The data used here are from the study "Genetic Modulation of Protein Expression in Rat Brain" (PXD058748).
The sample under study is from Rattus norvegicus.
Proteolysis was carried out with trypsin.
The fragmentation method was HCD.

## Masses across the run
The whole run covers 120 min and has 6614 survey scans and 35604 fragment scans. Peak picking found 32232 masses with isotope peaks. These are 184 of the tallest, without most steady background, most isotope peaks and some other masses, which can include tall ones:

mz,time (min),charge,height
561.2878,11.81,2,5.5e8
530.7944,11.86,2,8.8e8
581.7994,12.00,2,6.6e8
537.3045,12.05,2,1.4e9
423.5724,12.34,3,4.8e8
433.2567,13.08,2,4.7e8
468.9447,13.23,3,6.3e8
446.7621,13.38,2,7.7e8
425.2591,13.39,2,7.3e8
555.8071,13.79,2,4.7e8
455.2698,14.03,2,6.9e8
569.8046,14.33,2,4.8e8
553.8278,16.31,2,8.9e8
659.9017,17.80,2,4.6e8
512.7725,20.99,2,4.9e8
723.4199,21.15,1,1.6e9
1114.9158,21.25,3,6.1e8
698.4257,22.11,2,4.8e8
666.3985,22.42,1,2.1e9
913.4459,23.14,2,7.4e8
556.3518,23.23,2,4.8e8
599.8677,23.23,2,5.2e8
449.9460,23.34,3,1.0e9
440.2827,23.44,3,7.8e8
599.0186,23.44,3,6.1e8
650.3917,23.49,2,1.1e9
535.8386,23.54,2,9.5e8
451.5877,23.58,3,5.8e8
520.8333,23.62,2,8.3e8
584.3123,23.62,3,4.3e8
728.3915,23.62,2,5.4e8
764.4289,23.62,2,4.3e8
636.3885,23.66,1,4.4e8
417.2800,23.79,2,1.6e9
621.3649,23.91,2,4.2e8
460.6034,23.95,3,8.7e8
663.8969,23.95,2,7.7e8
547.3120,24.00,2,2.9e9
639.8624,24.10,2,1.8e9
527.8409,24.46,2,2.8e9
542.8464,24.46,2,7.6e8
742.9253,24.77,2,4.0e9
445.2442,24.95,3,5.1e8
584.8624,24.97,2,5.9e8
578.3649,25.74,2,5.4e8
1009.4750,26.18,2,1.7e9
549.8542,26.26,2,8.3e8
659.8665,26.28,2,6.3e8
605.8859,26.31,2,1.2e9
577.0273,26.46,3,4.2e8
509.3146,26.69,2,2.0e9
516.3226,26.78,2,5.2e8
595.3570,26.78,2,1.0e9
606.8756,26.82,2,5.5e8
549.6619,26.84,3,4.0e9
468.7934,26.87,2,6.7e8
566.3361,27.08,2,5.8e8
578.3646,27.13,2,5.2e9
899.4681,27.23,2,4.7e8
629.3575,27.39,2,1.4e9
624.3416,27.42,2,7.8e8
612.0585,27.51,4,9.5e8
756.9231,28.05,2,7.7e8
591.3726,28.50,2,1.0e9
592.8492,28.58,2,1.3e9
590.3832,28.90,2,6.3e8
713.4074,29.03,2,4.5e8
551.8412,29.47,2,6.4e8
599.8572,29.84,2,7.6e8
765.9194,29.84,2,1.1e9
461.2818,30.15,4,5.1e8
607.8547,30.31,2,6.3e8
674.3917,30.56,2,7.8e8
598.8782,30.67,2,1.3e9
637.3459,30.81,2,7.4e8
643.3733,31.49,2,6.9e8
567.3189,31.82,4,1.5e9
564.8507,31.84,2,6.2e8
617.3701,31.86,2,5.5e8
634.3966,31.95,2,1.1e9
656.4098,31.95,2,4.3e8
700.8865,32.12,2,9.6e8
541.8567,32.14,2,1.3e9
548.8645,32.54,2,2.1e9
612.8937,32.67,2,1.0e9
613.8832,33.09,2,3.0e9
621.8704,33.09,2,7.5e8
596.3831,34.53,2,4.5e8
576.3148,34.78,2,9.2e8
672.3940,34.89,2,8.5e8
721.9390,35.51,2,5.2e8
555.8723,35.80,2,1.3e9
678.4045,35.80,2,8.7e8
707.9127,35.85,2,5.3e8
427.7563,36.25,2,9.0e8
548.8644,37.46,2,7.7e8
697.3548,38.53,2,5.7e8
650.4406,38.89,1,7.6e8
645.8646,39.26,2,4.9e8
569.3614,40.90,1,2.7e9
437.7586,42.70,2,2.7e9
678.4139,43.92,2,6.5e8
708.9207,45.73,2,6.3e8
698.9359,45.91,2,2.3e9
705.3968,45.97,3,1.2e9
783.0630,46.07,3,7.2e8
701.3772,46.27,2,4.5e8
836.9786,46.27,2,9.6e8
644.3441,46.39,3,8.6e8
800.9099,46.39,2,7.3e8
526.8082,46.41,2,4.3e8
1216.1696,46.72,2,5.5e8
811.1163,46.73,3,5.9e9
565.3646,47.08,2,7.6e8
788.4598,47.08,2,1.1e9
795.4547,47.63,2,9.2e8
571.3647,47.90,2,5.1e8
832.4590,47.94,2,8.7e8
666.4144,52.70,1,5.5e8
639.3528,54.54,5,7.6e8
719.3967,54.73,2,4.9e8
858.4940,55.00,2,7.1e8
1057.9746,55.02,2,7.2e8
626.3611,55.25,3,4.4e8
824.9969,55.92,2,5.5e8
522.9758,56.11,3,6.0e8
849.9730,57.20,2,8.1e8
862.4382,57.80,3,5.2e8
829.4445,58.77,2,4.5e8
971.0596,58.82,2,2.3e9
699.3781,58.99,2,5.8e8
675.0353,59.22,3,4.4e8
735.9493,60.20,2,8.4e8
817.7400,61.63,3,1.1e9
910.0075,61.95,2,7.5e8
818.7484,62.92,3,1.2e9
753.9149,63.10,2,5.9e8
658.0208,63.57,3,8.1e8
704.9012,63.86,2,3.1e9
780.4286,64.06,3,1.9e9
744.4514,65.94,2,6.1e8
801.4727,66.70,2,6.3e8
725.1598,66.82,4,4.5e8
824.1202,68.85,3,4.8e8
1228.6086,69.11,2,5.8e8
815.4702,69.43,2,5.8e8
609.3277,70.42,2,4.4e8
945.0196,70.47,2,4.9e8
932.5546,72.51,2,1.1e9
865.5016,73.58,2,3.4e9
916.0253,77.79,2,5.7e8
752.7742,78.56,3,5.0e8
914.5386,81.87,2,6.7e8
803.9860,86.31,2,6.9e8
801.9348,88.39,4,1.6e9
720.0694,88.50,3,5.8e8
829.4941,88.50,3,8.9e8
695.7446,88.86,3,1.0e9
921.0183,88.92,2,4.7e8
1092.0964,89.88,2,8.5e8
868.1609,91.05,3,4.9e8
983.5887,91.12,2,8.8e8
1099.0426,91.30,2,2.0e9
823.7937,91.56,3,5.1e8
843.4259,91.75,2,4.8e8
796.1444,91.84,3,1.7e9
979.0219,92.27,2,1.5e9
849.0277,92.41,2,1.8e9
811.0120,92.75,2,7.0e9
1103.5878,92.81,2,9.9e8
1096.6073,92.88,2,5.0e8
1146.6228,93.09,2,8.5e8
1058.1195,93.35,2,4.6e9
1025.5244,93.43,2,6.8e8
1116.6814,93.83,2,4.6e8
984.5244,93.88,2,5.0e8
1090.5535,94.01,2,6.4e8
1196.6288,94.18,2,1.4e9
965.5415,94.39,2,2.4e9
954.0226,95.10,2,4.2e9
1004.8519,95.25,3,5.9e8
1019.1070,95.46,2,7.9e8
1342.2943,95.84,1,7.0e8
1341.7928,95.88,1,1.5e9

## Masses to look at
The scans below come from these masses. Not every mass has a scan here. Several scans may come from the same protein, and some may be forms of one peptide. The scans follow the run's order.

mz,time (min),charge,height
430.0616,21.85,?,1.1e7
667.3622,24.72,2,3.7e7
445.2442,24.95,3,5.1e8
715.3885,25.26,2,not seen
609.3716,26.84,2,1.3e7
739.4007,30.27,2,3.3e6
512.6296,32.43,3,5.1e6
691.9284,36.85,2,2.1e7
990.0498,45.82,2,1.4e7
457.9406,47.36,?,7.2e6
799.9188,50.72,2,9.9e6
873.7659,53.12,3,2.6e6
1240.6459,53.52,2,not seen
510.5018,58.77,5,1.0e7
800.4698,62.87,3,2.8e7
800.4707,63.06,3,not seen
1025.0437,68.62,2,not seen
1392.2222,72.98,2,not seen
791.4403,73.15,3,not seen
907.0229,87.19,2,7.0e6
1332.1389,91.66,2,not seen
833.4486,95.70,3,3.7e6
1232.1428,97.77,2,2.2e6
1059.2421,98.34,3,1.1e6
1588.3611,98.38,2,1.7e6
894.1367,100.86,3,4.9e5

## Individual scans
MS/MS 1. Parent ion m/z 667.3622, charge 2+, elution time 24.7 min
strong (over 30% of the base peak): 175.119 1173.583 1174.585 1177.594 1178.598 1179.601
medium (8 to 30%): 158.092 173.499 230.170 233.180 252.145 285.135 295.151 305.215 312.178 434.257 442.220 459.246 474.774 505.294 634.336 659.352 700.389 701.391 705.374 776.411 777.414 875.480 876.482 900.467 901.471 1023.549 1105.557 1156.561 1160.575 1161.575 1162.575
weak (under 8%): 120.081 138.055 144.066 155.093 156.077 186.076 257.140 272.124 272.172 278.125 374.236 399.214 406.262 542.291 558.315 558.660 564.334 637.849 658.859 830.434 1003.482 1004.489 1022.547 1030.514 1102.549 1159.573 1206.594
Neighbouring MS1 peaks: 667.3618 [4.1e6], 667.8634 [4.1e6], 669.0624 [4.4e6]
Interpreted peaks:
* 120.081 = imm. F
* 158.092 = y1-NH3
* 175.119 = y1
* 272.124 = int. AEA
* 295.151 = y2-NH3
* 305.215 = whole tag
* 312.178 = y2
* 406.262 = a1
* 434.257 = b1
* 442.220 = y3-NH3
* 459.246 = y3
* 505.294 = b2
* 558.315 = y4
* 634.336 = b3
* 700.389 = y6
* 705.374 = b4
* 776.411 = b5
* 777.414 = b5 13C
* 875.480 = b6
* 900.467 = y8
* 1022.547 = b7
Proposed sequence: [+304.2071]-EAEAAVFHR
Confidence: 99%
Protein: Pyruvate kinase PKM (Pkm, P11980)

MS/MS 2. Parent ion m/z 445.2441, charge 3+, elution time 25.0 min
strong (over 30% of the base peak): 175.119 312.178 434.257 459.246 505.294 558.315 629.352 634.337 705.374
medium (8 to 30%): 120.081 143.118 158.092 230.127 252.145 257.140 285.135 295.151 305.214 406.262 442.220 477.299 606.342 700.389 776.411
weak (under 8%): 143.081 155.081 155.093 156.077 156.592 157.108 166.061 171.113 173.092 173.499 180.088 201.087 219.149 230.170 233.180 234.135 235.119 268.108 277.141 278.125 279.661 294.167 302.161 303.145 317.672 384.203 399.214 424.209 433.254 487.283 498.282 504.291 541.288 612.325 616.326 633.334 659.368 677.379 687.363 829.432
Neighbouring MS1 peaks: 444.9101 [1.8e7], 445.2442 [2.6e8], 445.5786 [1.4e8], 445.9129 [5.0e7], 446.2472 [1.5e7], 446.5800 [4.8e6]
Same neutral mass as scan 1, at another charge and at about the same time. Recurring here: that scan's b3, b4, b5, y1, y2, y3, y4 and y6.
Interpreted peaks:
* 120.081 = imm. F
* 143.081 = int. AA
* 143.118 = int. AV-CO
* 156.592 = y2++
* 157.108 = y1-H2O
* 158.092 = y1-NH3
* 171.113 = int. AV
* 173.092 = int. AE-CO
* 175.119 = y1
* 201.087 = int. AE
* 230.127 = y3++
* 234.135 = y6+++
* 257.140 = int. FH-CO
* 279.661 = y4++
* 285.135 = int. FH
* 294.167 = y2-H2O
* 295.151 = y2-NH3
* 305.214 = whole tag
* 312.178 = y2
* 384.203 = int. VFH
* 406.262 = a1
* 434.257 = b1
* 442.220 = y3-NH3
* 459.246 = y3
* 477.299 = a2
* 487.283 = b2-H2O
* 505.294 = b2
* 541.288 = y4-NH3
* 558.315 = y4
* 606.342 = a3
* 612.325 = y5-NH3
* 616.326 = b3-H2O
* 629.352 = y5
* 634.337 = b3
* 677.379 = a4
* 687.363 = b4-H2O
* 700.389 = y6
* 705.374 = b4
* 776.411 = b5
* 829.432 = y7
Proposed sequence: [+304.2071]-EAEAAVFHR
Confidence: 99%
Protein: Pyruvate kinase PKM (Pkm, P11980)

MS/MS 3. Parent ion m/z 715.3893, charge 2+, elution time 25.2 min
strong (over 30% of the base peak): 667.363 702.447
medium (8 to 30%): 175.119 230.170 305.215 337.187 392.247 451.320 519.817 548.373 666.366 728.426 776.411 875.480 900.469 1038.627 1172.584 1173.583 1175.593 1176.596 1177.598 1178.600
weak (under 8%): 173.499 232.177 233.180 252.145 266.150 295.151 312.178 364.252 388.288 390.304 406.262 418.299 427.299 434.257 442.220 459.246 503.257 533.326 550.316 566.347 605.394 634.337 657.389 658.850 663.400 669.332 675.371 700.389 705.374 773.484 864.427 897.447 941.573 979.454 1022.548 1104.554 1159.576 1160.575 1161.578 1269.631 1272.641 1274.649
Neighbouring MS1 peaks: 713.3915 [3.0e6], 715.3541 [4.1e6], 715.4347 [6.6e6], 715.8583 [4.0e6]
Interpreted peaks:
* 305.215 = whole tag
* 390.304 = a1
* 418.299 = b1
* 451.320 = y1
* 533.326 = b2
* 566.347 = y2
* 864.427 = b5
* 897.447 = y5
* 979.454 = b6
Proposed sequence: [+304.2071]-LDESDDK[+304.2071]
Confidence: 90%
Protein: PTPRF interacting protein alpha 2 (Ppfia2, A0A8I6AM56)

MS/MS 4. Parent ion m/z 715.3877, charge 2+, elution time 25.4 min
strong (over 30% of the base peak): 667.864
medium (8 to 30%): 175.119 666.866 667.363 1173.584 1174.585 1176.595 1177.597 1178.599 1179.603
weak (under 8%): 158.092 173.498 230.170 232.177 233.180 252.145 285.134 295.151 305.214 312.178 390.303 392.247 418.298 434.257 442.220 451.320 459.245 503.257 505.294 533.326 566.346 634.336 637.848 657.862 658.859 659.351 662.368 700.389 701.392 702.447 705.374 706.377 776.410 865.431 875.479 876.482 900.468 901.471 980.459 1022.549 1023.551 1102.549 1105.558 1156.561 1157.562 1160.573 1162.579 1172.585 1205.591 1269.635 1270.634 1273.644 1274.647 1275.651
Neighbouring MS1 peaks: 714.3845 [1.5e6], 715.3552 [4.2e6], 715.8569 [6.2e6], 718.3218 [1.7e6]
Same precursor as scan 3 and at about the same time. Recurring here: scan 3's b1, b2, y1 and y2.
Interpreted peaks:
* 305.214 = whole tag
* 390.303 = a1
* 418.298 = b1
* 451.320 = y1
* 533.326 = b2
* 566.346 = y2
* 662.368 = b3
* 706.377 = prec-H2O++
Proposed sequence: [+304.2071]-LDESDDK[+304.2071]
Confidence: 90%
Protein: PTPRF interacting protein alpha 2 (Ppfia2, A0A8I6AM56)

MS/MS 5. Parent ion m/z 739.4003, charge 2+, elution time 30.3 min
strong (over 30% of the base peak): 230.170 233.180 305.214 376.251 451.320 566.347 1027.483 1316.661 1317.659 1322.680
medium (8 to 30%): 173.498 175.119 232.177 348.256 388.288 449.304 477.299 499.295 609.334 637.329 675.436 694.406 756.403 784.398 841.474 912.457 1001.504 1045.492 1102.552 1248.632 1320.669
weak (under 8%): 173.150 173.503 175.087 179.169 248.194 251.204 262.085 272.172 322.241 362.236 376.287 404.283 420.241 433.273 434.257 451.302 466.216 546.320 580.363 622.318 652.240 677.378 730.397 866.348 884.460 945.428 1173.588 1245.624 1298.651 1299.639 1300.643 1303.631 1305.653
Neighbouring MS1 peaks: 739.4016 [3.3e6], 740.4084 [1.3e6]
Interpreted peaks:
* 262.085 = int. TC[+57.0215]
* 305.214 = whole tag
* 348.256 = a1
* 376.251 = b1
* 449.304 = a2
* 451.320 = y1
* 477.299 = b2
* 566.347 = y2
* 609.334 = a3
* 637.329 = b3
* 677.378 = y3-NH3
* 694.406 = y3
* 730.397 = prec-H2O++
* 756.403 = a4
* 784.398 = b4
* 841.474 = y4
* 884.460 = a5
* 912.457 = b5
* 1001.504 = y5
* 1027.483 = b6
* 1102.552 = y6
Proposed sequence: [+304.2071]-ATC[+57.0215]FQDK[+304.2071]
Confidence: 99%
Protein: Afamin, isoform CRA_c (Afm, A6KKF6)

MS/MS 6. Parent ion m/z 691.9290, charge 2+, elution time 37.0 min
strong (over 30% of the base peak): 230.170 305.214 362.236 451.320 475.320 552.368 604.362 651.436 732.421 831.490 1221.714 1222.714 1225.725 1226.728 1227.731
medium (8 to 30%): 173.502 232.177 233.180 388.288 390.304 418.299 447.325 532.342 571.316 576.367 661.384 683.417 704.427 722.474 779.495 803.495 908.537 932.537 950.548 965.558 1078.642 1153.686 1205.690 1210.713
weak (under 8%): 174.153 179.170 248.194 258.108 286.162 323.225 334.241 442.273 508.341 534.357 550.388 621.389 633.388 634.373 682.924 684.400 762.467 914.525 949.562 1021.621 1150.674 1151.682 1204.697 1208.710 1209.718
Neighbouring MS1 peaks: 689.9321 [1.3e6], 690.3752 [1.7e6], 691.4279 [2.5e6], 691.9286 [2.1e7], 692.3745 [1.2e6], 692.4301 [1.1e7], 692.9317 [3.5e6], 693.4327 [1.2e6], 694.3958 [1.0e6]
Interpreted peaks:
* 258.108 = int. EQ
* 305.214 = whole tag
* 334.241 = a1
* 362.236 = b1
* 447.325 = a2
* 451.320 = y1
* 475.320 = b2
* 534.357 = y2-H2O
* 552.368 = y2
* 576.367 = a3
* 604.362 = b3
* 651.436 = y3
* 682.924 = prec-H2O++
* 683.417 = prec-NH3++
* 704.427 = a4
* 732.421 = b4
* 762.467 = y4-NH3
* 779.495 = y4
* 803.495 = a5
* 831.490 = b5
* 908.537 = y5
* 914.525 = b6-H2O
* 932.537 = b6
* 1021.621 = y6
Proposed sequence: [+304.2071]-GLEQVTK[+304.2071]
Confidence: 99%
Protein: HECT domain E3 ubiquitin protein ligase 4 (Hectd4, A0A8I5ZZM0)

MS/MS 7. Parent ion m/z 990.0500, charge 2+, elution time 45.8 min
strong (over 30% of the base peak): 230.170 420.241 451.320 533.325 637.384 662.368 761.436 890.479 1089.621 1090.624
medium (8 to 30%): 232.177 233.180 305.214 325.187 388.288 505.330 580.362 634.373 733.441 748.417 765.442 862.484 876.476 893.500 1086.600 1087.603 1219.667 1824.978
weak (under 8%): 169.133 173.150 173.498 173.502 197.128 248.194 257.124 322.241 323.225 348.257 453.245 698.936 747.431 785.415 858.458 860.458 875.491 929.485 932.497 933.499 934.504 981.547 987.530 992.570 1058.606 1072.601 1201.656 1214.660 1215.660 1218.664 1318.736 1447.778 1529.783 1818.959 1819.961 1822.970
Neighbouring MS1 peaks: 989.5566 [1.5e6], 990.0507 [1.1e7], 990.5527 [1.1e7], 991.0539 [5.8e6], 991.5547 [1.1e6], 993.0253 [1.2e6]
Interpreted peaks:
* 169.133 = int. PV-CO
* 197.128 = int. PV
* 257.124 = int. QQ
* 305.214 = whole tag
* 325.187 = int. PVQ
* 420.241 = b1
* 451.320 = y1
* 453.245 = int. PVQQ
* 505.330 = a2
* 533.325 = b2
* 580.362 = y2
* 634.373 = a3
* 637.384 = y3
* 662.368 = b3
* 733.441 = a4
* 747.431 = y4-H2O
* 748.417 = y4-NH3
* 761.436 = b4
* 765.442 = y4
* 862.484 = a5
* 875.491 = y5-H2O
* 876.476 = y5-NH3
* 890.479 = b5
* 893.500 = y5
* 987.530 = b6
* 992.570 = y6
* 1058.606 = a7
* 1072.601 = y7-NH3
* 1086.600 = b7
* 1089.621 = y7
* 1090.624 = y7 13C
* 1214.660 = b8
* 1218.664 = y8
Proposed sequence: [+304.2071]-DIEVEPVQQGEK[+304.2071]
Confidence: 99%
Protein: Rho-associated protein kinase 1 (Rock1, Q63644)

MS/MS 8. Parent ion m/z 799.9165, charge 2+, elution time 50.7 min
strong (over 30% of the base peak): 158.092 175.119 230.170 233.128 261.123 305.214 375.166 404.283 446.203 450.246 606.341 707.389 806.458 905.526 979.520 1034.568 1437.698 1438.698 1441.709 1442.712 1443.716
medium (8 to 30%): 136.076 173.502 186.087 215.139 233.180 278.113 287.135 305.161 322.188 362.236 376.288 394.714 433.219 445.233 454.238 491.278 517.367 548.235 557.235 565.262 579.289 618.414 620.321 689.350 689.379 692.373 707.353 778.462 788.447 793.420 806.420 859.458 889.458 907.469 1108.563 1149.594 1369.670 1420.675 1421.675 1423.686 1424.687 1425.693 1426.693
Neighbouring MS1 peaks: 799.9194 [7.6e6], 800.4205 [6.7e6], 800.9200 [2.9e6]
Interpreted peaks:
* 158.092 = y1-NH3
* 175.119 = y1
* 305.161 = y2-NH3
* 305.214 = whole tag
* 322.188 = y2
* 362.236 = b1
* 433.219 = y3-NH3
* 450.246 = y3
* 491.278 = b2
* 579.289 = y4
* 620.321 = b3
* 692.373 = y5
* 707.353 = b4
* 793.420 = y6
* 806.420 = b5
* 889.458 = b6-H2O
* 907.469 = b6
* 979.520 = y8
* 1108.563 = y9
* 1149.594 = b8
Proposed sequence: [+304.2071]-GEESVTLEQFR
Confidence: 90%
Protein: Zinc finger ZZ-type and EF-hand domain containing 1 (Zzef1, D3ZG78)

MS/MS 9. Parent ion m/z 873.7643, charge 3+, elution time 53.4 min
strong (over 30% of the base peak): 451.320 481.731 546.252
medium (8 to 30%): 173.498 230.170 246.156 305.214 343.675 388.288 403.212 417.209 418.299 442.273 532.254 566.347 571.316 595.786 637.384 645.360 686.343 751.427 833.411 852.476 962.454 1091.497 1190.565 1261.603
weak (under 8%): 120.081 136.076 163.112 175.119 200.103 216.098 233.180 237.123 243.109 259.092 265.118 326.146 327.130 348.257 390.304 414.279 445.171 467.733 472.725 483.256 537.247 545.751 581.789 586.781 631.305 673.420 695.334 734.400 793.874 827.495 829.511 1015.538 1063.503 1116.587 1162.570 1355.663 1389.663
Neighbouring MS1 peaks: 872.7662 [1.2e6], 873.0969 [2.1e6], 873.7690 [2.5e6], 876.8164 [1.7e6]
Interpreted peaks:
* 120.081 = imm. F
* 136.076 = imm. Y
* 200.103 = int. AQ
* 216.098 = int. NT
* 237.123 = int. TY-CO
* 243.109 = int. QN
* 259.092 = int. EE
* 265.118 = int. TY
* 305.214 = whole tag
* 343.675 = b3++
* 414.279 = a1
* 417.209 = b4++
* 442.273 = b1
* 451.320 = y1
* 472.725 = b5-H2O++
* 481.731 = b5++
* 537.247 = b6-H2O++
* 546.252 = b6++
* 566.347 = y2
* 571.316 = b2
* 586.781 = b7-H2O++
* 595.786 = b7++
* 631.305 = b8++
* 637.384 = y3
* 686.343 = b3
* 695.334 = b9++
* 734.400 = y4-NH3
* 751.427 = y4
* 793.874 = b11-H2O++
* 833.411 = b4
* 852.476 = y5
* 962.454 = b5
* 1015.538 = y6
* 1063.503 = a6
* 1091.497 = b6
* 1116.587 = y7
* 1162.570 = a7
* 1190.565 = b7
* 1261.603 = b8
* 1389.663 = b9
Proposed sequence: [+304.2071]-HEDFEEVAQNTYTNADK[+304.2071]
Confidence: 99%
Protein: Triple functional domain protein (Trio, F1M0Z1)

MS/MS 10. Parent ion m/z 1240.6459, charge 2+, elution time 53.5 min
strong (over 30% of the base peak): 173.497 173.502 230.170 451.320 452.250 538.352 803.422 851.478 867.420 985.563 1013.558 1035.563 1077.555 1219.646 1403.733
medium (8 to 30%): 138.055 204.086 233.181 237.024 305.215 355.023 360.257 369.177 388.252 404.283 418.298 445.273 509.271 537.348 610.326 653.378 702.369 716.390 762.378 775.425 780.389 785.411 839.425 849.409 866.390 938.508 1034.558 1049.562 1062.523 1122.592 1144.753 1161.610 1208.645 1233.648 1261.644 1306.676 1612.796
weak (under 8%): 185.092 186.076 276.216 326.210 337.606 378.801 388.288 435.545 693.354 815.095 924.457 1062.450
Interpreted peaks:
* 185.092 = int. PS
* 305.215 = whole tag
* 369.177 = int. PSPS
* 445.273 = b2-CH4SO
* 451.320 = y1
* 452.250 = b1
* 509.271 = b2
* 538.352 = y2
* 610.326 = y9++
* 653.378 = y3
* 693.354 = b4
* 702.369 = y11++
* 716.390 = b5-CH4SO
* 762.378 = b5-H2O
* 780.389 = b5
* 803.422 = b6-CH4SO
* 839.425 = a6
* 849.409 = b6-H2O
* 851.478 = y5
* 867.420 = b6
* 938.508 = y6
* 1013.558 = b8-CH4SO
* 1035.563 = y7
* 1049.562 = a8
* 1077.555 = b8
* 1122.592 = y8
* 1208.645 = prec-CH4SO++
* 1219.646 = y9
* 1233.648 = a10
* 1261.644 = b10
* 1306.676 = y10
* 1403.733 = y11
Proposed sequence: [+304.2071]-M[+15.9949]GPSSSPIPSPSPSPTDSK[+304.2071]
Confidence: 99%
Protein: Protein kinase C gamma type (Prkcg, P63319)

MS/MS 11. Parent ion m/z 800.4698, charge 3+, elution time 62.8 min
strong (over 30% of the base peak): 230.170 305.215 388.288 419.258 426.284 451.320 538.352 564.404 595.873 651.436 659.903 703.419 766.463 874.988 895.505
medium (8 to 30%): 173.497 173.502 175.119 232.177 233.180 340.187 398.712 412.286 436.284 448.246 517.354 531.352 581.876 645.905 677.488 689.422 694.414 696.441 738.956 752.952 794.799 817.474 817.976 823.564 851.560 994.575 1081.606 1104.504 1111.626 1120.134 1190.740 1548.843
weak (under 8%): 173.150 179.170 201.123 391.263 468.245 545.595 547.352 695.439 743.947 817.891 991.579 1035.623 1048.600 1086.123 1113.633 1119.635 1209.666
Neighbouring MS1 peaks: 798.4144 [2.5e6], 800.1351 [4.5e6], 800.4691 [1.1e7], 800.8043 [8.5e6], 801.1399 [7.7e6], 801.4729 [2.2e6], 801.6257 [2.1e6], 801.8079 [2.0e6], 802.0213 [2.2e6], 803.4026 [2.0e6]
Interpreted peaks:
* 201.123 = int. LS
* 305.215 = whole tag
* 340.187 = int. PLE
* 391.263 = a1
* 419.258 = b1
* 426.284 = b2++
* 451.320 = y1
* 468.245 = int. PLEQ
* 531.352 = b4++
* 538.352 = y2
* 595.873 = b5++
* 651.436 = y3
* 659.903 = b6++
* 694.414 = b7-H2O++
* 703.419 = b7++
* 743.947 = b8-H2O++
* 752.952 = b8++
* 766.463 = y4
* 794.799 = prec-NH3+++
* 817.474 = b9++
* 817.976 = b9++ 13C
* 823.564 = a2
* 851.560 = b2
* 874.988 = b10++
* 895.505 = y5
* 994.575 = y6
* 1081.606 = y7
* 1190.740 = b5
* 1209.666 = y8
* 1548.843 = y11
Proposed sequence: [+304.2071]-NK[+304.2071]PLEQSVEDLSK[+304.2071]
Confidence: 99%
Protein: Formin-like 1 (Fmnl1, A0A8I5ZYX6)

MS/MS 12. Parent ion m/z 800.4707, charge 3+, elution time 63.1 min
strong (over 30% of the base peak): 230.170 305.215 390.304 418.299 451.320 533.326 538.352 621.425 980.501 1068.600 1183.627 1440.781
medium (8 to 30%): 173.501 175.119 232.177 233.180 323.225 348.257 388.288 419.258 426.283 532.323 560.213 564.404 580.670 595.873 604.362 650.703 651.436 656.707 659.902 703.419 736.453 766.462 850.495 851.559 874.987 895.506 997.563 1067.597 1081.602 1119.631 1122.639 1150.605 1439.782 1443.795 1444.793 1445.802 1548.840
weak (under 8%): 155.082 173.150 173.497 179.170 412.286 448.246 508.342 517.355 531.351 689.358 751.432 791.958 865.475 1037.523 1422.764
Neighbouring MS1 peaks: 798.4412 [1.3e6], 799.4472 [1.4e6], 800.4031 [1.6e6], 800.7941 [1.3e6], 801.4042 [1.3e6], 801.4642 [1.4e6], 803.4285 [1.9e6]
Same precursor as scan 11 and at about the same time. The peaks in common include that scan's b10++, y1, y2, y3, y4, y5, y7 and y11.
Interpreted peaks:
* 305.215 = whole tag
* 419.258 = b1
* 426.283 = b2++
* 451.320 = y1
* 531.351 = b4++
* 538.352 = y2
* 595.873 = b5++
* 651.436 = y3
* 659.902 = b6++
* 703.419 = b7++
* 766.462 = y4
* 851.559 = b2
* 874.987 = b10++
* 895.506 = y5
* 1081.602 = y7
* 1548.840 = y11
Proposed sequence: [+304.2071]-NK[+304.2071]PLEQSVEDLSK[+304.2071]
Confidence: 99%
Protein: Formin-like 1 (Fmnl1, A0A8I5ZYX6)

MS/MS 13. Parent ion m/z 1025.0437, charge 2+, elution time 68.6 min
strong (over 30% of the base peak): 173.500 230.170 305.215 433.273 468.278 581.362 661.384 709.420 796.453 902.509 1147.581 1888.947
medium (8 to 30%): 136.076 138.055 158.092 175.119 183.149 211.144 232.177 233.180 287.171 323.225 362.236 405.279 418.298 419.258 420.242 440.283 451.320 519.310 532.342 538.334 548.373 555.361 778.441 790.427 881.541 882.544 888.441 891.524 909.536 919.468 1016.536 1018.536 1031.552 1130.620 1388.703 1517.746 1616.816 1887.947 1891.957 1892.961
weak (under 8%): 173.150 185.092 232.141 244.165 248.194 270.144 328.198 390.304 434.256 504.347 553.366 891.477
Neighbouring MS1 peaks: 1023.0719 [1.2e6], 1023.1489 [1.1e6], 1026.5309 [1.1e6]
Interpreted peaks:
* 136.076 = imm. Y
* 158.092 = y1-NH3
* 175.119 = y1
* 232.141 = y2
* 305.215 = whole tag
* 328.198 = y3-NH3
* 362.236 = b1
* 405.279 = a2
* 433.273 = b2
* 504.347 = a3
* 532.342 = b3
* 538.334 = y5-NH3
* 555.361 = y5
* 661.384 = b4
* 790.427 = b5
* 891.477 = a6
* 902.509 = y8
* 919.468 = b6
* 1016.536 = prec-NH3++
* 1018.536 = b7
* 1031.552 = y9
* 1130.620 = y10
* 1147.581 = b8
* 1388.703 = y12
* 1517.746 = y13
* 1616.816 = y14
Proposed sequence: [+304.2071]-GAVEEEVEPSYPILGR
Confidence: 99%
Protein: Supervillin (Svil, A0A8I6GFU3)

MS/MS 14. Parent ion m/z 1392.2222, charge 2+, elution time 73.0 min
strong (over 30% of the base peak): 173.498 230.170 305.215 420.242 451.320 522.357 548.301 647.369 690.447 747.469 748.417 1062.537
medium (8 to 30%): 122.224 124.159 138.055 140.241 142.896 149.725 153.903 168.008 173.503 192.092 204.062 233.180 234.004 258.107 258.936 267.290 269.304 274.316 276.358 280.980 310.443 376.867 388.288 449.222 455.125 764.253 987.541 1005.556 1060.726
Interpreted peaks:
* 305.215 = whole tag
* 420.242 = b1
* 451.320 = y1
* 522.357 = y2
* 548.301 = b2
* 647.369 = b3
* 690.447 = y4
* 747.469 = y5
* 748.417 = b4
* 987.541 = y7-H2O
* 1005.556 = y7
* 1062.537 = b7
Proposed sequence: [+304.2071]-DQVTAQDVFQDNIEEGPAAK[+304.2071]
Confidence: 99%
Protein: X-ray repair cross complementing 5 (Xrcc5, A0ABK0LB79)

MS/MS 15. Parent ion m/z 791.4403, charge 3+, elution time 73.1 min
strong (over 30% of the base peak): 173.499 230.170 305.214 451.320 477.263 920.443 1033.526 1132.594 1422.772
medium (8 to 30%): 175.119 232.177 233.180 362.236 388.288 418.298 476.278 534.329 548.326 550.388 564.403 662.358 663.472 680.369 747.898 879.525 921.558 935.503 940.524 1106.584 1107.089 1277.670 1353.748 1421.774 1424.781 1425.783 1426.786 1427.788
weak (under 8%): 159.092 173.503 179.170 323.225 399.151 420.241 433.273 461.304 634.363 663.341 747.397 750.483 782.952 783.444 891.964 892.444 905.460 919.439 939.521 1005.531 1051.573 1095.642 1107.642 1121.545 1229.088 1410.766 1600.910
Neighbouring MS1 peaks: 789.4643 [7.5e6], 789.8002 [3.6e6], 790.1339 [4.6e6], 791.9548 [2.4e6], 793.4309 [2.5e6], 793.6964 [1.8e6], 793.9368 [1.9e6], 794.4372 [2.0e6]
Interpreted peaks:
* 159.092 = imm. W
* 305.214 = whole tag
* 362.236 = b1
* 399.151 = int. PEGD
* 451.320 = y1
* 477.263 = b2
* 548.326 = b4++
* 564.403 = y2
* 663.341 = b3
* 747.397 = b8++
* 747.898 = b8++ 13C
* 750.483 = y3
* 879.525 = y4
* 939.521 = y10-H2O++
* 1051.573 = y6
* 1095.642 = b4
* 1277.670 = y8
Proposed sequence: [+304.2071]-GDWK[+304.2071]PEGDEWLK[+304.2071]
Confidence: 99%
Protein: Trimeric intracellular cation channel type B (Tmem38b, Q68FV1)

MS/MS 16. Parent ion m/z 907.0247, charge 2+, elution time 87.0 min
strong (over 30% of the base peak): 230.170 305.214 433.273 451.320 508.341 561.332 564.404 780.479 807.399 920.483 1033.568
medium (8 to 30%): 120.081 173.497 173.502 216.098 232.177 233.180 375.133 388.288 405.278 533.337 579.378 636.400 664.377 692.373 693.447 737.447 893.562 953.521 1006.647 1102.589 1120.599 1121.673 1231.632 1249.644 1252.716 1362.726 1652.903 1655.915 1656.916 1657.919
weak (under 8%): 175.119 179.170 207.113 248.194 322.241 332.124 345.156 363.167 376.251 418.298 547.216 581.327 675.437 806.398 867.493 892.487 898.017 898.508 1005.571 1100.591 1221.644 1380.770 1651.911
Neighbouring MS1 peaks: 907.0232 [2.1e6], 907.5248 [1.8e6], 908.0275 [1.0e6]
Interpreted peaks:
* 305.214 = whole tag
* 375.133 = int. QMD
* 405.278 = a1
* 433.273 = b1
* 451.320 = y1
* 533.337 = a2
* 561.332 = b2
* 564.404 = y2
* 664.377 = a3
* 675.437 = y3-H2O
* 692.373 = b3
* 693.447 = y3
* 780.479 = y4
* 807.399 = b4
* 892.487 = a5
* 893.562 = y5
* 898.017 = prec-H2O++
* 898.508 = prec-NH3++
* 920.483 = b5
* 1005.571 = a6
* 1006.647 = y6
* 1033.568 = b6
* 1102.589 = b7-H2O
* 1120.599 = b7
* 1121.673 = y7
* 1221.644 = a8
* 1231.632 = b8-H2O
* 1249.644 = b8
* 1252.716 = y8
* 1362.726 = b9
* 1380.770 = y9
Proposed sequence: [+304.2071]-QQMDLISELK[+304.2071]
Confidence: 99%
Protein: Formin-like 1 (Fmnl1, A0A8I5ZYX6)

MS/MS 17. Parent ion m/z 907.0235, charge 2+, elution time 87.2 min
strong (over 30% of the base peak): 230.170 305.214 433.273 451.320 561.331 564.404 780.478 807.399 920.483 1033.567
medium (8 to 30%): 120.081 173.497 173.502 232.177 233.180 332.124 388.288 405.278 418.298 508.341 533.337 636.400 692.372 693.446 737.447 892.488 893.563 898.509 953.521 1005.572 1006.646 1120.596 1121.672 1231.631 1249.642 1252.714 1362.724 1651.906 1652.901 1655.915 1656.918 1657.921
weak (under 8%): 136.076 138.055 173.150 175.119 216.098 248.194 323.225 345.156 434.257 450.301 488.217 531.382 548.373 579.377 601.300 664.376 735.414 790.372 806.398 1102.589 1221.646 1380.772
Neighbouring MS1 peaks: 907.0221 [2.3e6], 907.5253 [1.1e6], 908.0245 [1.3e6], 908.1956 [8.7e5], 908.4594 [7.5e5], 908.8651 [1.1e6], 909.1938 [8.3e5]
The same precursor as scan 16 and at about the same time. The peaks in common include scan 16's y2, y3, y4, y5, y6, y7, y8 and y9.
Interpreted peaks:
* 305.214 = whole tag
* 405.278 = a1
* 433.273 = b1
* 451.320 = y1
* 488.217 = int. QMDL
* 533.337 = a2
* 561.331 = b2
* 564.404 = y2
* 664.376 = a3
* 692.372 = b3
* 693.446 = y3
* 780.478 = y4
* 790.372 = b4-NH3
* 807.399 = b4
* 892.488 = a5
* 893.563 = y5
* 898.509 = prec-NH3++
* 920.483 = b5
* 1005.572 = a6
* 1006.646 = y6
* 1033.567 = b6
* 1102.589 = b7-H2O
* 1120.596 = b7
* 1121.672 = y7
* 1221.646 = a8
* 1231.631 = b8-H2O
* 1249.642 = b8
* 1252.714 = y8
* 1362.724 = b9
* 1380.772 = y9
Proposed sequence: [+304.2071]-QQMDLISELK[+304.2071]
Confidence: 99%
Protein: Formin-like 1 (Fmnl1, A0A8I5ZYX6)

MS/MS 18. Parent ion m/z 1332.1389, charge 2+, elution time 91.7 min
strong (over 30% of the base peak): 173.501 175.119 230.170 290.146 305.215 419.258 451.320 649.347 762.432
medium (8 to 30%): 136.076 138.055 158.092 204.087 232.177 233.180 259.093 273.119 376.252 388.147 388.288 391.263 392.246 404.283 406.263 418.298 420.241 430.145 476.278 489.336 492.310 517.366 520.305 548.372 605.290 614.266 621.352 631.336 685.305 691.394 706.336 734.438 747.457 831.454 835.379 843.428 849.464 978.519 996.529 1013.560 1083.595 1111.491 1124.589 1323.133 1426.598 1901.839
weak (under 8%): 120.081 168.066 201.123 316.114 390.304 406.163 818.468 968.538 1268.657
Interpreted peaks:
* 120.081 = imm. F
* 158.092 = y1-NH3
* 175.119 = y1
* 201.123 = int. IS
* 259.093 = int. EE
* 273.119 = y2-NH3
* 290.146 = y2
* 305.215 = whole tag
* 316.114 = int. GEE
* 388.147 = y3-NH3
* 391.263 = a1
* 406.163 = int. EEF
* 419.258 = b1
* 492.310 = a2
* 520.305 = b2
* 605.290 = y5
* 621.352 = a3
* 631.336 = b3-H2O
* 649.347 = b3
* 706.336 = y6
* 734.438 = a4
* 762.432 = b4
* 831.454 = b5-H2O
* 835.379 = y7
* 849.464 = b5
* 968.538 = a6
* 978.519 = b6-H2O
* 996.529 = b6
* 1111.491 = y9
* 1124.589 = b7
* 1323.133 = prec-H2O++
* 1426.598 = y12
* 1901.839 = y16
Proposed sequence: [+304.2071]-NTEISFQLGEEFEETSIDDR
Confidence: 99%
Protein: Fatty acid-binding protein, brain (Fabp7, P55051)

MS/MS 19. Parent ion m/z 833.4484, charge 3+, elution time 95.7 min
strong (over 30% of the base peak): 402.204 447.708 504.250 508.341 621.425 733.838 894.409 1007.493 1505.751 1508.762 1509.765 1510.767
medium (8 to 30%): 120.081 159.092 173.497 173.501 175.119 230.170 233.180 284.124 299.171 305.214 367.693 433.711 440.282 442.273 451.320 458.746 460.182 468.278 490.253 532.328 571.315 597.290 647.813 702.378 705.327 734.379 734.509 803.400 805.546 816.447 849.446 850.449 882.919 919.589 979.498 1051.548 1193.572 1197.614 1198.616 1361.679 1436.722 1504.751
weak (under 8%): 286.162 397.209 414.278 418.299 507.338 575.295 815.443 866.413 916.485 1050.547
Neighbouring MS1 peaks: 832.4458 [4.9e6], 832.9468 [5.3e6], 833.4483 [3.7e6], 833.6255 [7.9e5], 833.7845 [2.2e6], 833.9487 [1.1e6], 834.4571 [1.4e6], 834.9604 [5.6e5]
Interpreted peaks:
* 159.092 = imm. W
* 286.162 = b2++
* 299.171 = int. LNA
* 305.214 = whole tag
* 367.693 = b3++
* 414.278 = a1
* 442.273 = b1
* 447.708 = b4++
* 451.320 = y1
* 460.182 = int. WTDG
* 504.250 = b5++
* 508.341 = y2
* 571.315 = b2
* 597.290 = b6++
* 621.425 = y3
* 647.813 = b7++
* 705.327 = b8++
* 733.838 = b9++
* 734.379 = b3
* 734.509 = y4
* 805.546 = y5
* 866.413 = a4
* 882.919 = b12++
* 894.409 = b4
* 919.589 = y6
* 979.498 = a5
* 1007.493 = b5
* 1193.572 = b6
Proposed sequence: [+304.2071]-HEYC[+57.0215]IWTDGLNALLGK[+304.2071]
Confidence: 99%
Protein: Engulfment and cell motility 1 (Elmo1, G8CYZ7)
Apparently also in the isolation window: [+304.2071]-YFSFPGELLMR (2+), giving y1 175.119, y4 532.328, b3 702.378, y7 815.443, b4 849.446

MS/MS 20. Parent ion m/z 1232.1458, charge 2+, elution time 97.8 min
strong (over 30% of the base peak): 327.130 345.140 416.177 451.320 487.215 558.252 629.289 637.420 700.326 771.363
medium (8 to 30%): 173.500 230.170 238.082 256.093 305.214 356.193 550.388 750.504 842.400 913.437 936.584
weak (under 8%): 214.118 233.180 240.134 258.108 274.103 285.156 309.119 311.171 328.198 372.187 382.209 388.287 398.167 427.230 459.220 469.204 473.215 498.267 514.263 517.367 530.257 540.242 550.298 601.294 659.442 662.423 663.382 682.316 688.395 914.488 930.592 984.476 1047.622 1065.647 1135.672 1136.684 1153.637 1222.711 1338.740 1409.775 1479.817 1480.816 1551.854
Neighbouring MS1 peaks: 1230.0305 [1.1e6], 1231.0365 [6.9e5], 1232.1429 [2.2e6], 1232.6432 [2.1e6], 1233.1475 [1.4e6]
Interpreted peaks:
* 214.118 = int. AAA
* 256.093 = b3-H2O
* 258.108 = int. AAD
* 274.103 = b3
* 285.156 = int. AAAA
* 305.214 = whole tag
* 327.130 = b4-H2O
* 345.140 = b4
* 398.167 = b5-H2O
* 416.177 = b5
* 451.320 = y1
* 459.220 = a6
* 469.204 = b6-H2O
* 473.215 = int. SAQW
* 487.215 = b6
* 530.257 = a7
* 540.242 = b7-H2O
* 550.388 = y2
* 558.252 = b7
* 601.294 = a8
* 629.289 = b8
* 637.420 = y3
* 682.316 = b9-H2O
* 700.326 = b9
* 750.504 = y4
* 771.363 = b10
* 842.400 = b11
* 913.437 = b12
* 936.584 = y5
* 984.476 = b13
* 1047.622 = y6-NH3
* 1135.672 = y7
* 1136.684 = y7 13C
* 1222.711 = y8
* 1479.817 = y11
* 1480.816 = y11 13C
Proposed sequence: [+42.0106]-GSSAAAAAAAAAAAADSAQWLSVK[+304.2071]
Confidence: 99%
Protein: HECT domain E3 ubiquitin protein ligase 4 (Hectd4, A0A8I5ZZM0)

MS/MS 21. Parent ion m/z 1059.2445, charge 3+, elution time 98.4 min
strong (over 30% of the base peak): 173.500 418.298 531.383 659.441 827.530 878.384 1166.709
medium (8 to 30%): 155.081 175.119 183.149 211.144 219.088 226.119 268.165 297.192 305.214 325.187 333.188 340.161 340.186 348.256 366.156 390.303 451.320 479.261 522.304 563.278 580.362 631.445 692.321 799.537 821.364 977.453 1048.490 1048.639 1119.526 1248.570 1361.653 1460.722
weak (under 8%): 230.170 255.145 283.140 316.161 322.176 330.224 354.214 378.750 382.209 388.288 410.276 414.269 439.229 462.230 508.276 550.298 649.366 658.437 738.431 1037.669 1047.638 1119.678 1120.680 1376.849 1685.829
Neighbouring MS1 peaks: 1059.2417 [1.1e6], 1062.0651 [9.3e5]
Interpreted peaks:
* 155.081 = int. GP
* 175.119 = y1
* 183.149 = int. PL-CO
* 211.144 = int. PL
* 226.119 = int. QP
* 268.165 = int. PLG
* 283.140 = int. GPGA
* 305.214 = whole tag
* 316.161 = y3-NH3
* 322.176 = int. PLE-H2O
* 325.187 = int. PLGG
* 333.188 = y3
* 340.186 = int. PLE
* 390.303 = a1
* 418.298 = b1
* 462.230 = y4
* 479.261 = int. PLGGPG
* 508.276 = int. PAPLE
* 531.383 = b2
* 563.278 = y5
* 631.445 = a3
* 659.441 = b3
* 692.321 = y6
* 799.537 = a5
* 821.364 = y7
* 827.530 = b5
* 878.384 = y8
* 977.453 = y9
* 1037.669 = b7
* 1048.490 = y10
* 1119.526 = y11
* 1166.709 = b8
* 1248.570 = y12
* 1361.653 = y13
* 1376.849 = b10
* 1460.722 = y14
* 1685.829 = y17
Proposed sequence: [+304.2071]-LLQPAPLEPLGGPGAVLEAAVGEETEGTR
Confidence: 99%
Protein: Sorting nexin-4 (Snx4, A0A8I6AAD8)

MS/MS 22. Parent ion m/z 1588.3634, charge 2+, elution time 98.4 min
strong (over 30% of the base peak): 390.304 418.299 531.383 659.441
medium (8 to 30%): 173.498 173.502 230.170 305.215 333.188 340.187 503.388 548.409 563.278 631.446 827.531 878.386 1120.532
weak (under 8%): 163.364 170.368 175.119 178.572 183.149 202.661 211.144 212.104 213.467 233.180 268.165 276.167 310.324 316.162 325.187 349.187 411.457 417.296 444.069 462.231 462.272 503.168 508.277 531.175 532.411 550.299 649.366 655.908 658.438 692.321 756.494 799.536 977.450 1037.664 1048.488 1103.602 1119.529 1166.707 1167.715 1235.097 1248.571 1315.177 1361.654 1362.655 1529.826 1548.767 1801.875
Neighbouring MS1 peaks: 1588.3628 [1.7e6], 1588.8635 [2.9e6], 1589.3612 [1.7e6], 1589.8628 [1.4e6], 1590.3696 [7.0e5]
The same neutral mass as scan 21, in a different charge state and at about the same time. The peaks in common include scan 21's y5, y6, y8, y9, y10, y11, y12 and y13.
Interpreted peaks:
* 175.119 = y1
* 183.149 = int. PL-CO
* 211.144 = int. PL
* 212.104 = int. GGP
* 268.165 = int. PLG
* 276.167 = y2
* 305.215 = whole tag
* 316.162 = y3-NH3
* 325.187 = int. PLGG
* 333.188 = y3
* 340.187 = int. PLE
* 390.304 = a1
* 418.299 = b1
* 462.231 = y4
* 503.388 = a2
* 508.277 = int. PAPLE
* 531.383 = b2
* 563.278 = y5
* 631.446 = a3
* 659.441 = b3
* 692.321 = y6
* 756.494 = b4
* 799.536 = a5
* 827.531 = b5
* 878.386 = y8
* 977.450 = y9
* 1037.664 = b7
* 1048.488 = y10
* 1119.529 = y11
* 1166.707 = b8
* 1167.715 = b8 13C
* 1248.571 = y12
* 1361.654 = y13
* 1362.655 = y13 13C
Proposed sequence: [+304.2071]-LLQPAPLEPLGGPGAVLEAAVGEETEGTR
Confidence: 99%
Protein: Sorting nexin-4 (Snx4, A0A8I6AAD8)

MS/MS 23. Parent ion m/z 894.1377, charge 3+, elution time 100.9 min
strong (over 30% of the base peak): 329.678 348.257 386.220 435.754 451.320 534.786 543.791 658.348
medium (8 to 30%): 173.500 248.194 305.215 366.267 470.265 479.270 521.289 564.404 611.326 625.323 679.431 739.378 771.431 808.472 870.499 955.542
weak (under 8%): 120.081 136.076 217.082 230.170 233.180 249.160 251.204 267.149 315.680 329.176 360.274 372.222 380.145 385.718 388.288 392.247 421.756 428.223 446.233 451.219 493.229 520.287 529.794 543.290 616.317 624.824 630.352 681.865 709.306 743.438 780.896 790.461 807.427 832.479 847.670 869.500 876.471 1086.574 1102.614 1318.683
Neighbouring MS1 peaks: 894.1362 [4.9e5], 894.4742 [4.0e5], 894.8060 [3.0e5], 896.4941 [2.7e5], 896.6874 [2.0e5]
Interpreted peaks:
* 120.081 = imm. F
* 136.076 = imm. Y
* 217.082 = int. SE
* 305.215 = whole tag
* 329.678 = b3++
* 380.145 = int. SEY
* 386.220 = b4++
* 392.247 = b1
* 435.754 = b5++
* 451.320 = y1
* 470.265 = b6-H2O++
* 479.270 = b6++
* 493.229 = int. SEYI
* 521.289 = b2
* 534.786 = b7-H2O++
* 543.290 = y6-NH3++
* 543.791 = b7++
* 564.404 = y2
* 616.317 = b8-H2O++
* 625.323 = b8++
* 630.352 = a3
* 658.348 = b3
* 679.431 = y3
* 681.865 = b9++
* 739.378 = b10++
* 743.438 = a4
* 771.431 = b4
* 780.896 = b11-H2O++
* 790.461 = y4-H2O
* 808.472 = y4
* 870.499 = b5
* 955.542 = y5
* 1086.574 = b7
* 1102.614 = y6
* 1318.683 = y8
Proposed sequence: [+304.2071]-SEHIVSEYIDTFFEDLK[+304.2071]
Confidence: 99%
Protein: Triple functional domain protein (Trio, F1M0Z1)

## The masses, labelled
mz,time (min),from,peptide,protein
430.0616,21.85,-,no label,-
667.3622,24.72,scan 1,[+304.2071]-EAEAAVFHR,Pkm
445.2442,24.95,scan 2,[+304.2071]-EAEAAVFHR,Pkm
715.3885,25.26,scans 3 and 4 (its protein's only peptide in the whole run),[+304.2071]-LDESDDK[+304.2071],Ppfia2 (rests on one peptide)
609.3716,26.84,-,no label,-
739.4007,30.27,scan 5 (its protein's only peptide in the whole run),[+304.2071]-ATC[+57.0215]FQDK[+304.2071],Afm (rests on one peptide)
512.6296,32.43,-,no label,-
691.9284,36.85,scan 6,[+304.2071]-GLEQVTK[+304.2071],Hectd4
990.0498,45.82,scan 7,[+304.2071]-DIEVEPVQQGEK[+304.2071],Rock1
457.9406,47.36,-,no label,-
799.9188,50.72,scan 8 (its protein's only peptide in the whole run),[+304.2071]-GEESVTLEQFR,Zzef1 (rests on one peptide)
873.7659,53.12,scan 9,[+304.2071]-HEDFEEVAQNTYTNADK[+304.2071],Trio
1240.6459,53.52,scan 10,[+304.2071]-M[+15.9949]GPSSSPIPSPSPSPTDSK[+304.2071],Prkcg
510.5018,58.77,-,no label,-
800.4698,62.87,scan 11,[+304.2071]-NK[+304.2071]PLEQSVEDLSK[+304.2071],Fmnl1
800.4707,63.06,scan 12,[+304.2071]-NK[+304.2071]PLEQSVEDLSK[+304.2071],Fmnl1
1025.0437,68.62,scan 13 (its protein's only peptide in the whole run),[+304.2071]-GAVEEEVEPSYPILGR,Svil (rests on one peptide)
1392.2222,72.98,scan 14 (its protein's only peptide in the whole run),[+304.2071]-DQVTAQDVFQDNIEEGPAAK[+304.2071],Xrcc5 (rests on one peptide)
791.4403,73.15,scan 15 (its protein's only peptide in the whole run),[+304.2071]-GDWK[+304.2071]PEGDEWLK[+304.2071],Tmem38b (rests on one peptide)
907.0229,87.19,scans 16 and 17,[+304.2071]-QQMDLISELK[+304.2071],Fmnl1
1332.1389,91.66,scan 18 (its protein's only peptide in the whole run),[+304.2071]-NTEISFQLGEEFEETSIDDR,Fabp7 (rests on one peptide)
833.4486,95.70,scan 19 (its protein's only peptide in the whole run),[+304.2071]-HEYC[+57.0215]IWTDGLNALLGK[+304.2071],Elmo1 (rests on one peptide)
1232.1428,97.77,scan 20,[+42.0106]-GSSAAAAAAAAAAAADSAQWLSVK[+304.2071],Hectd4
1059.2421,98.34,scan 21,[+304.2071]-LLQPAPLEPLGGPGAVLEAAVGEETEGTR,Snx4
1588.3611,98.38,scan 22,[+304.2071]-LLQPAPLEPLGGPGAVLEAAVGEETEGTR,Snx4
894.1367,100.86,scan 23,[+304.2071]-SEHIVSEYIDTFFEDLK[+304.2071],Trio

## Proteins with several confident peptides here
- Scans 6 and 20: 2 peptides of HECT domain E3 ubiquitin protein ligase 4 (Hectd4, A0A8I5ZZM0). These scans cover residues 85-108 and 1045-1051 of its 4506 residues.
- Scans 9 and 23: 2 peptides of Triple functional domain protein (Trio, F1M0Z1). These scans cover residues 610-626 and 2069-2085 of its 3100 residues.
- Scans 11, 12, 16 and 17: 2 peptides of Formin-like 1 (Fmnl1, A0A8I5ZYX6). These scans cover residues 178-190 and 1035-1044 of its 1097 residues.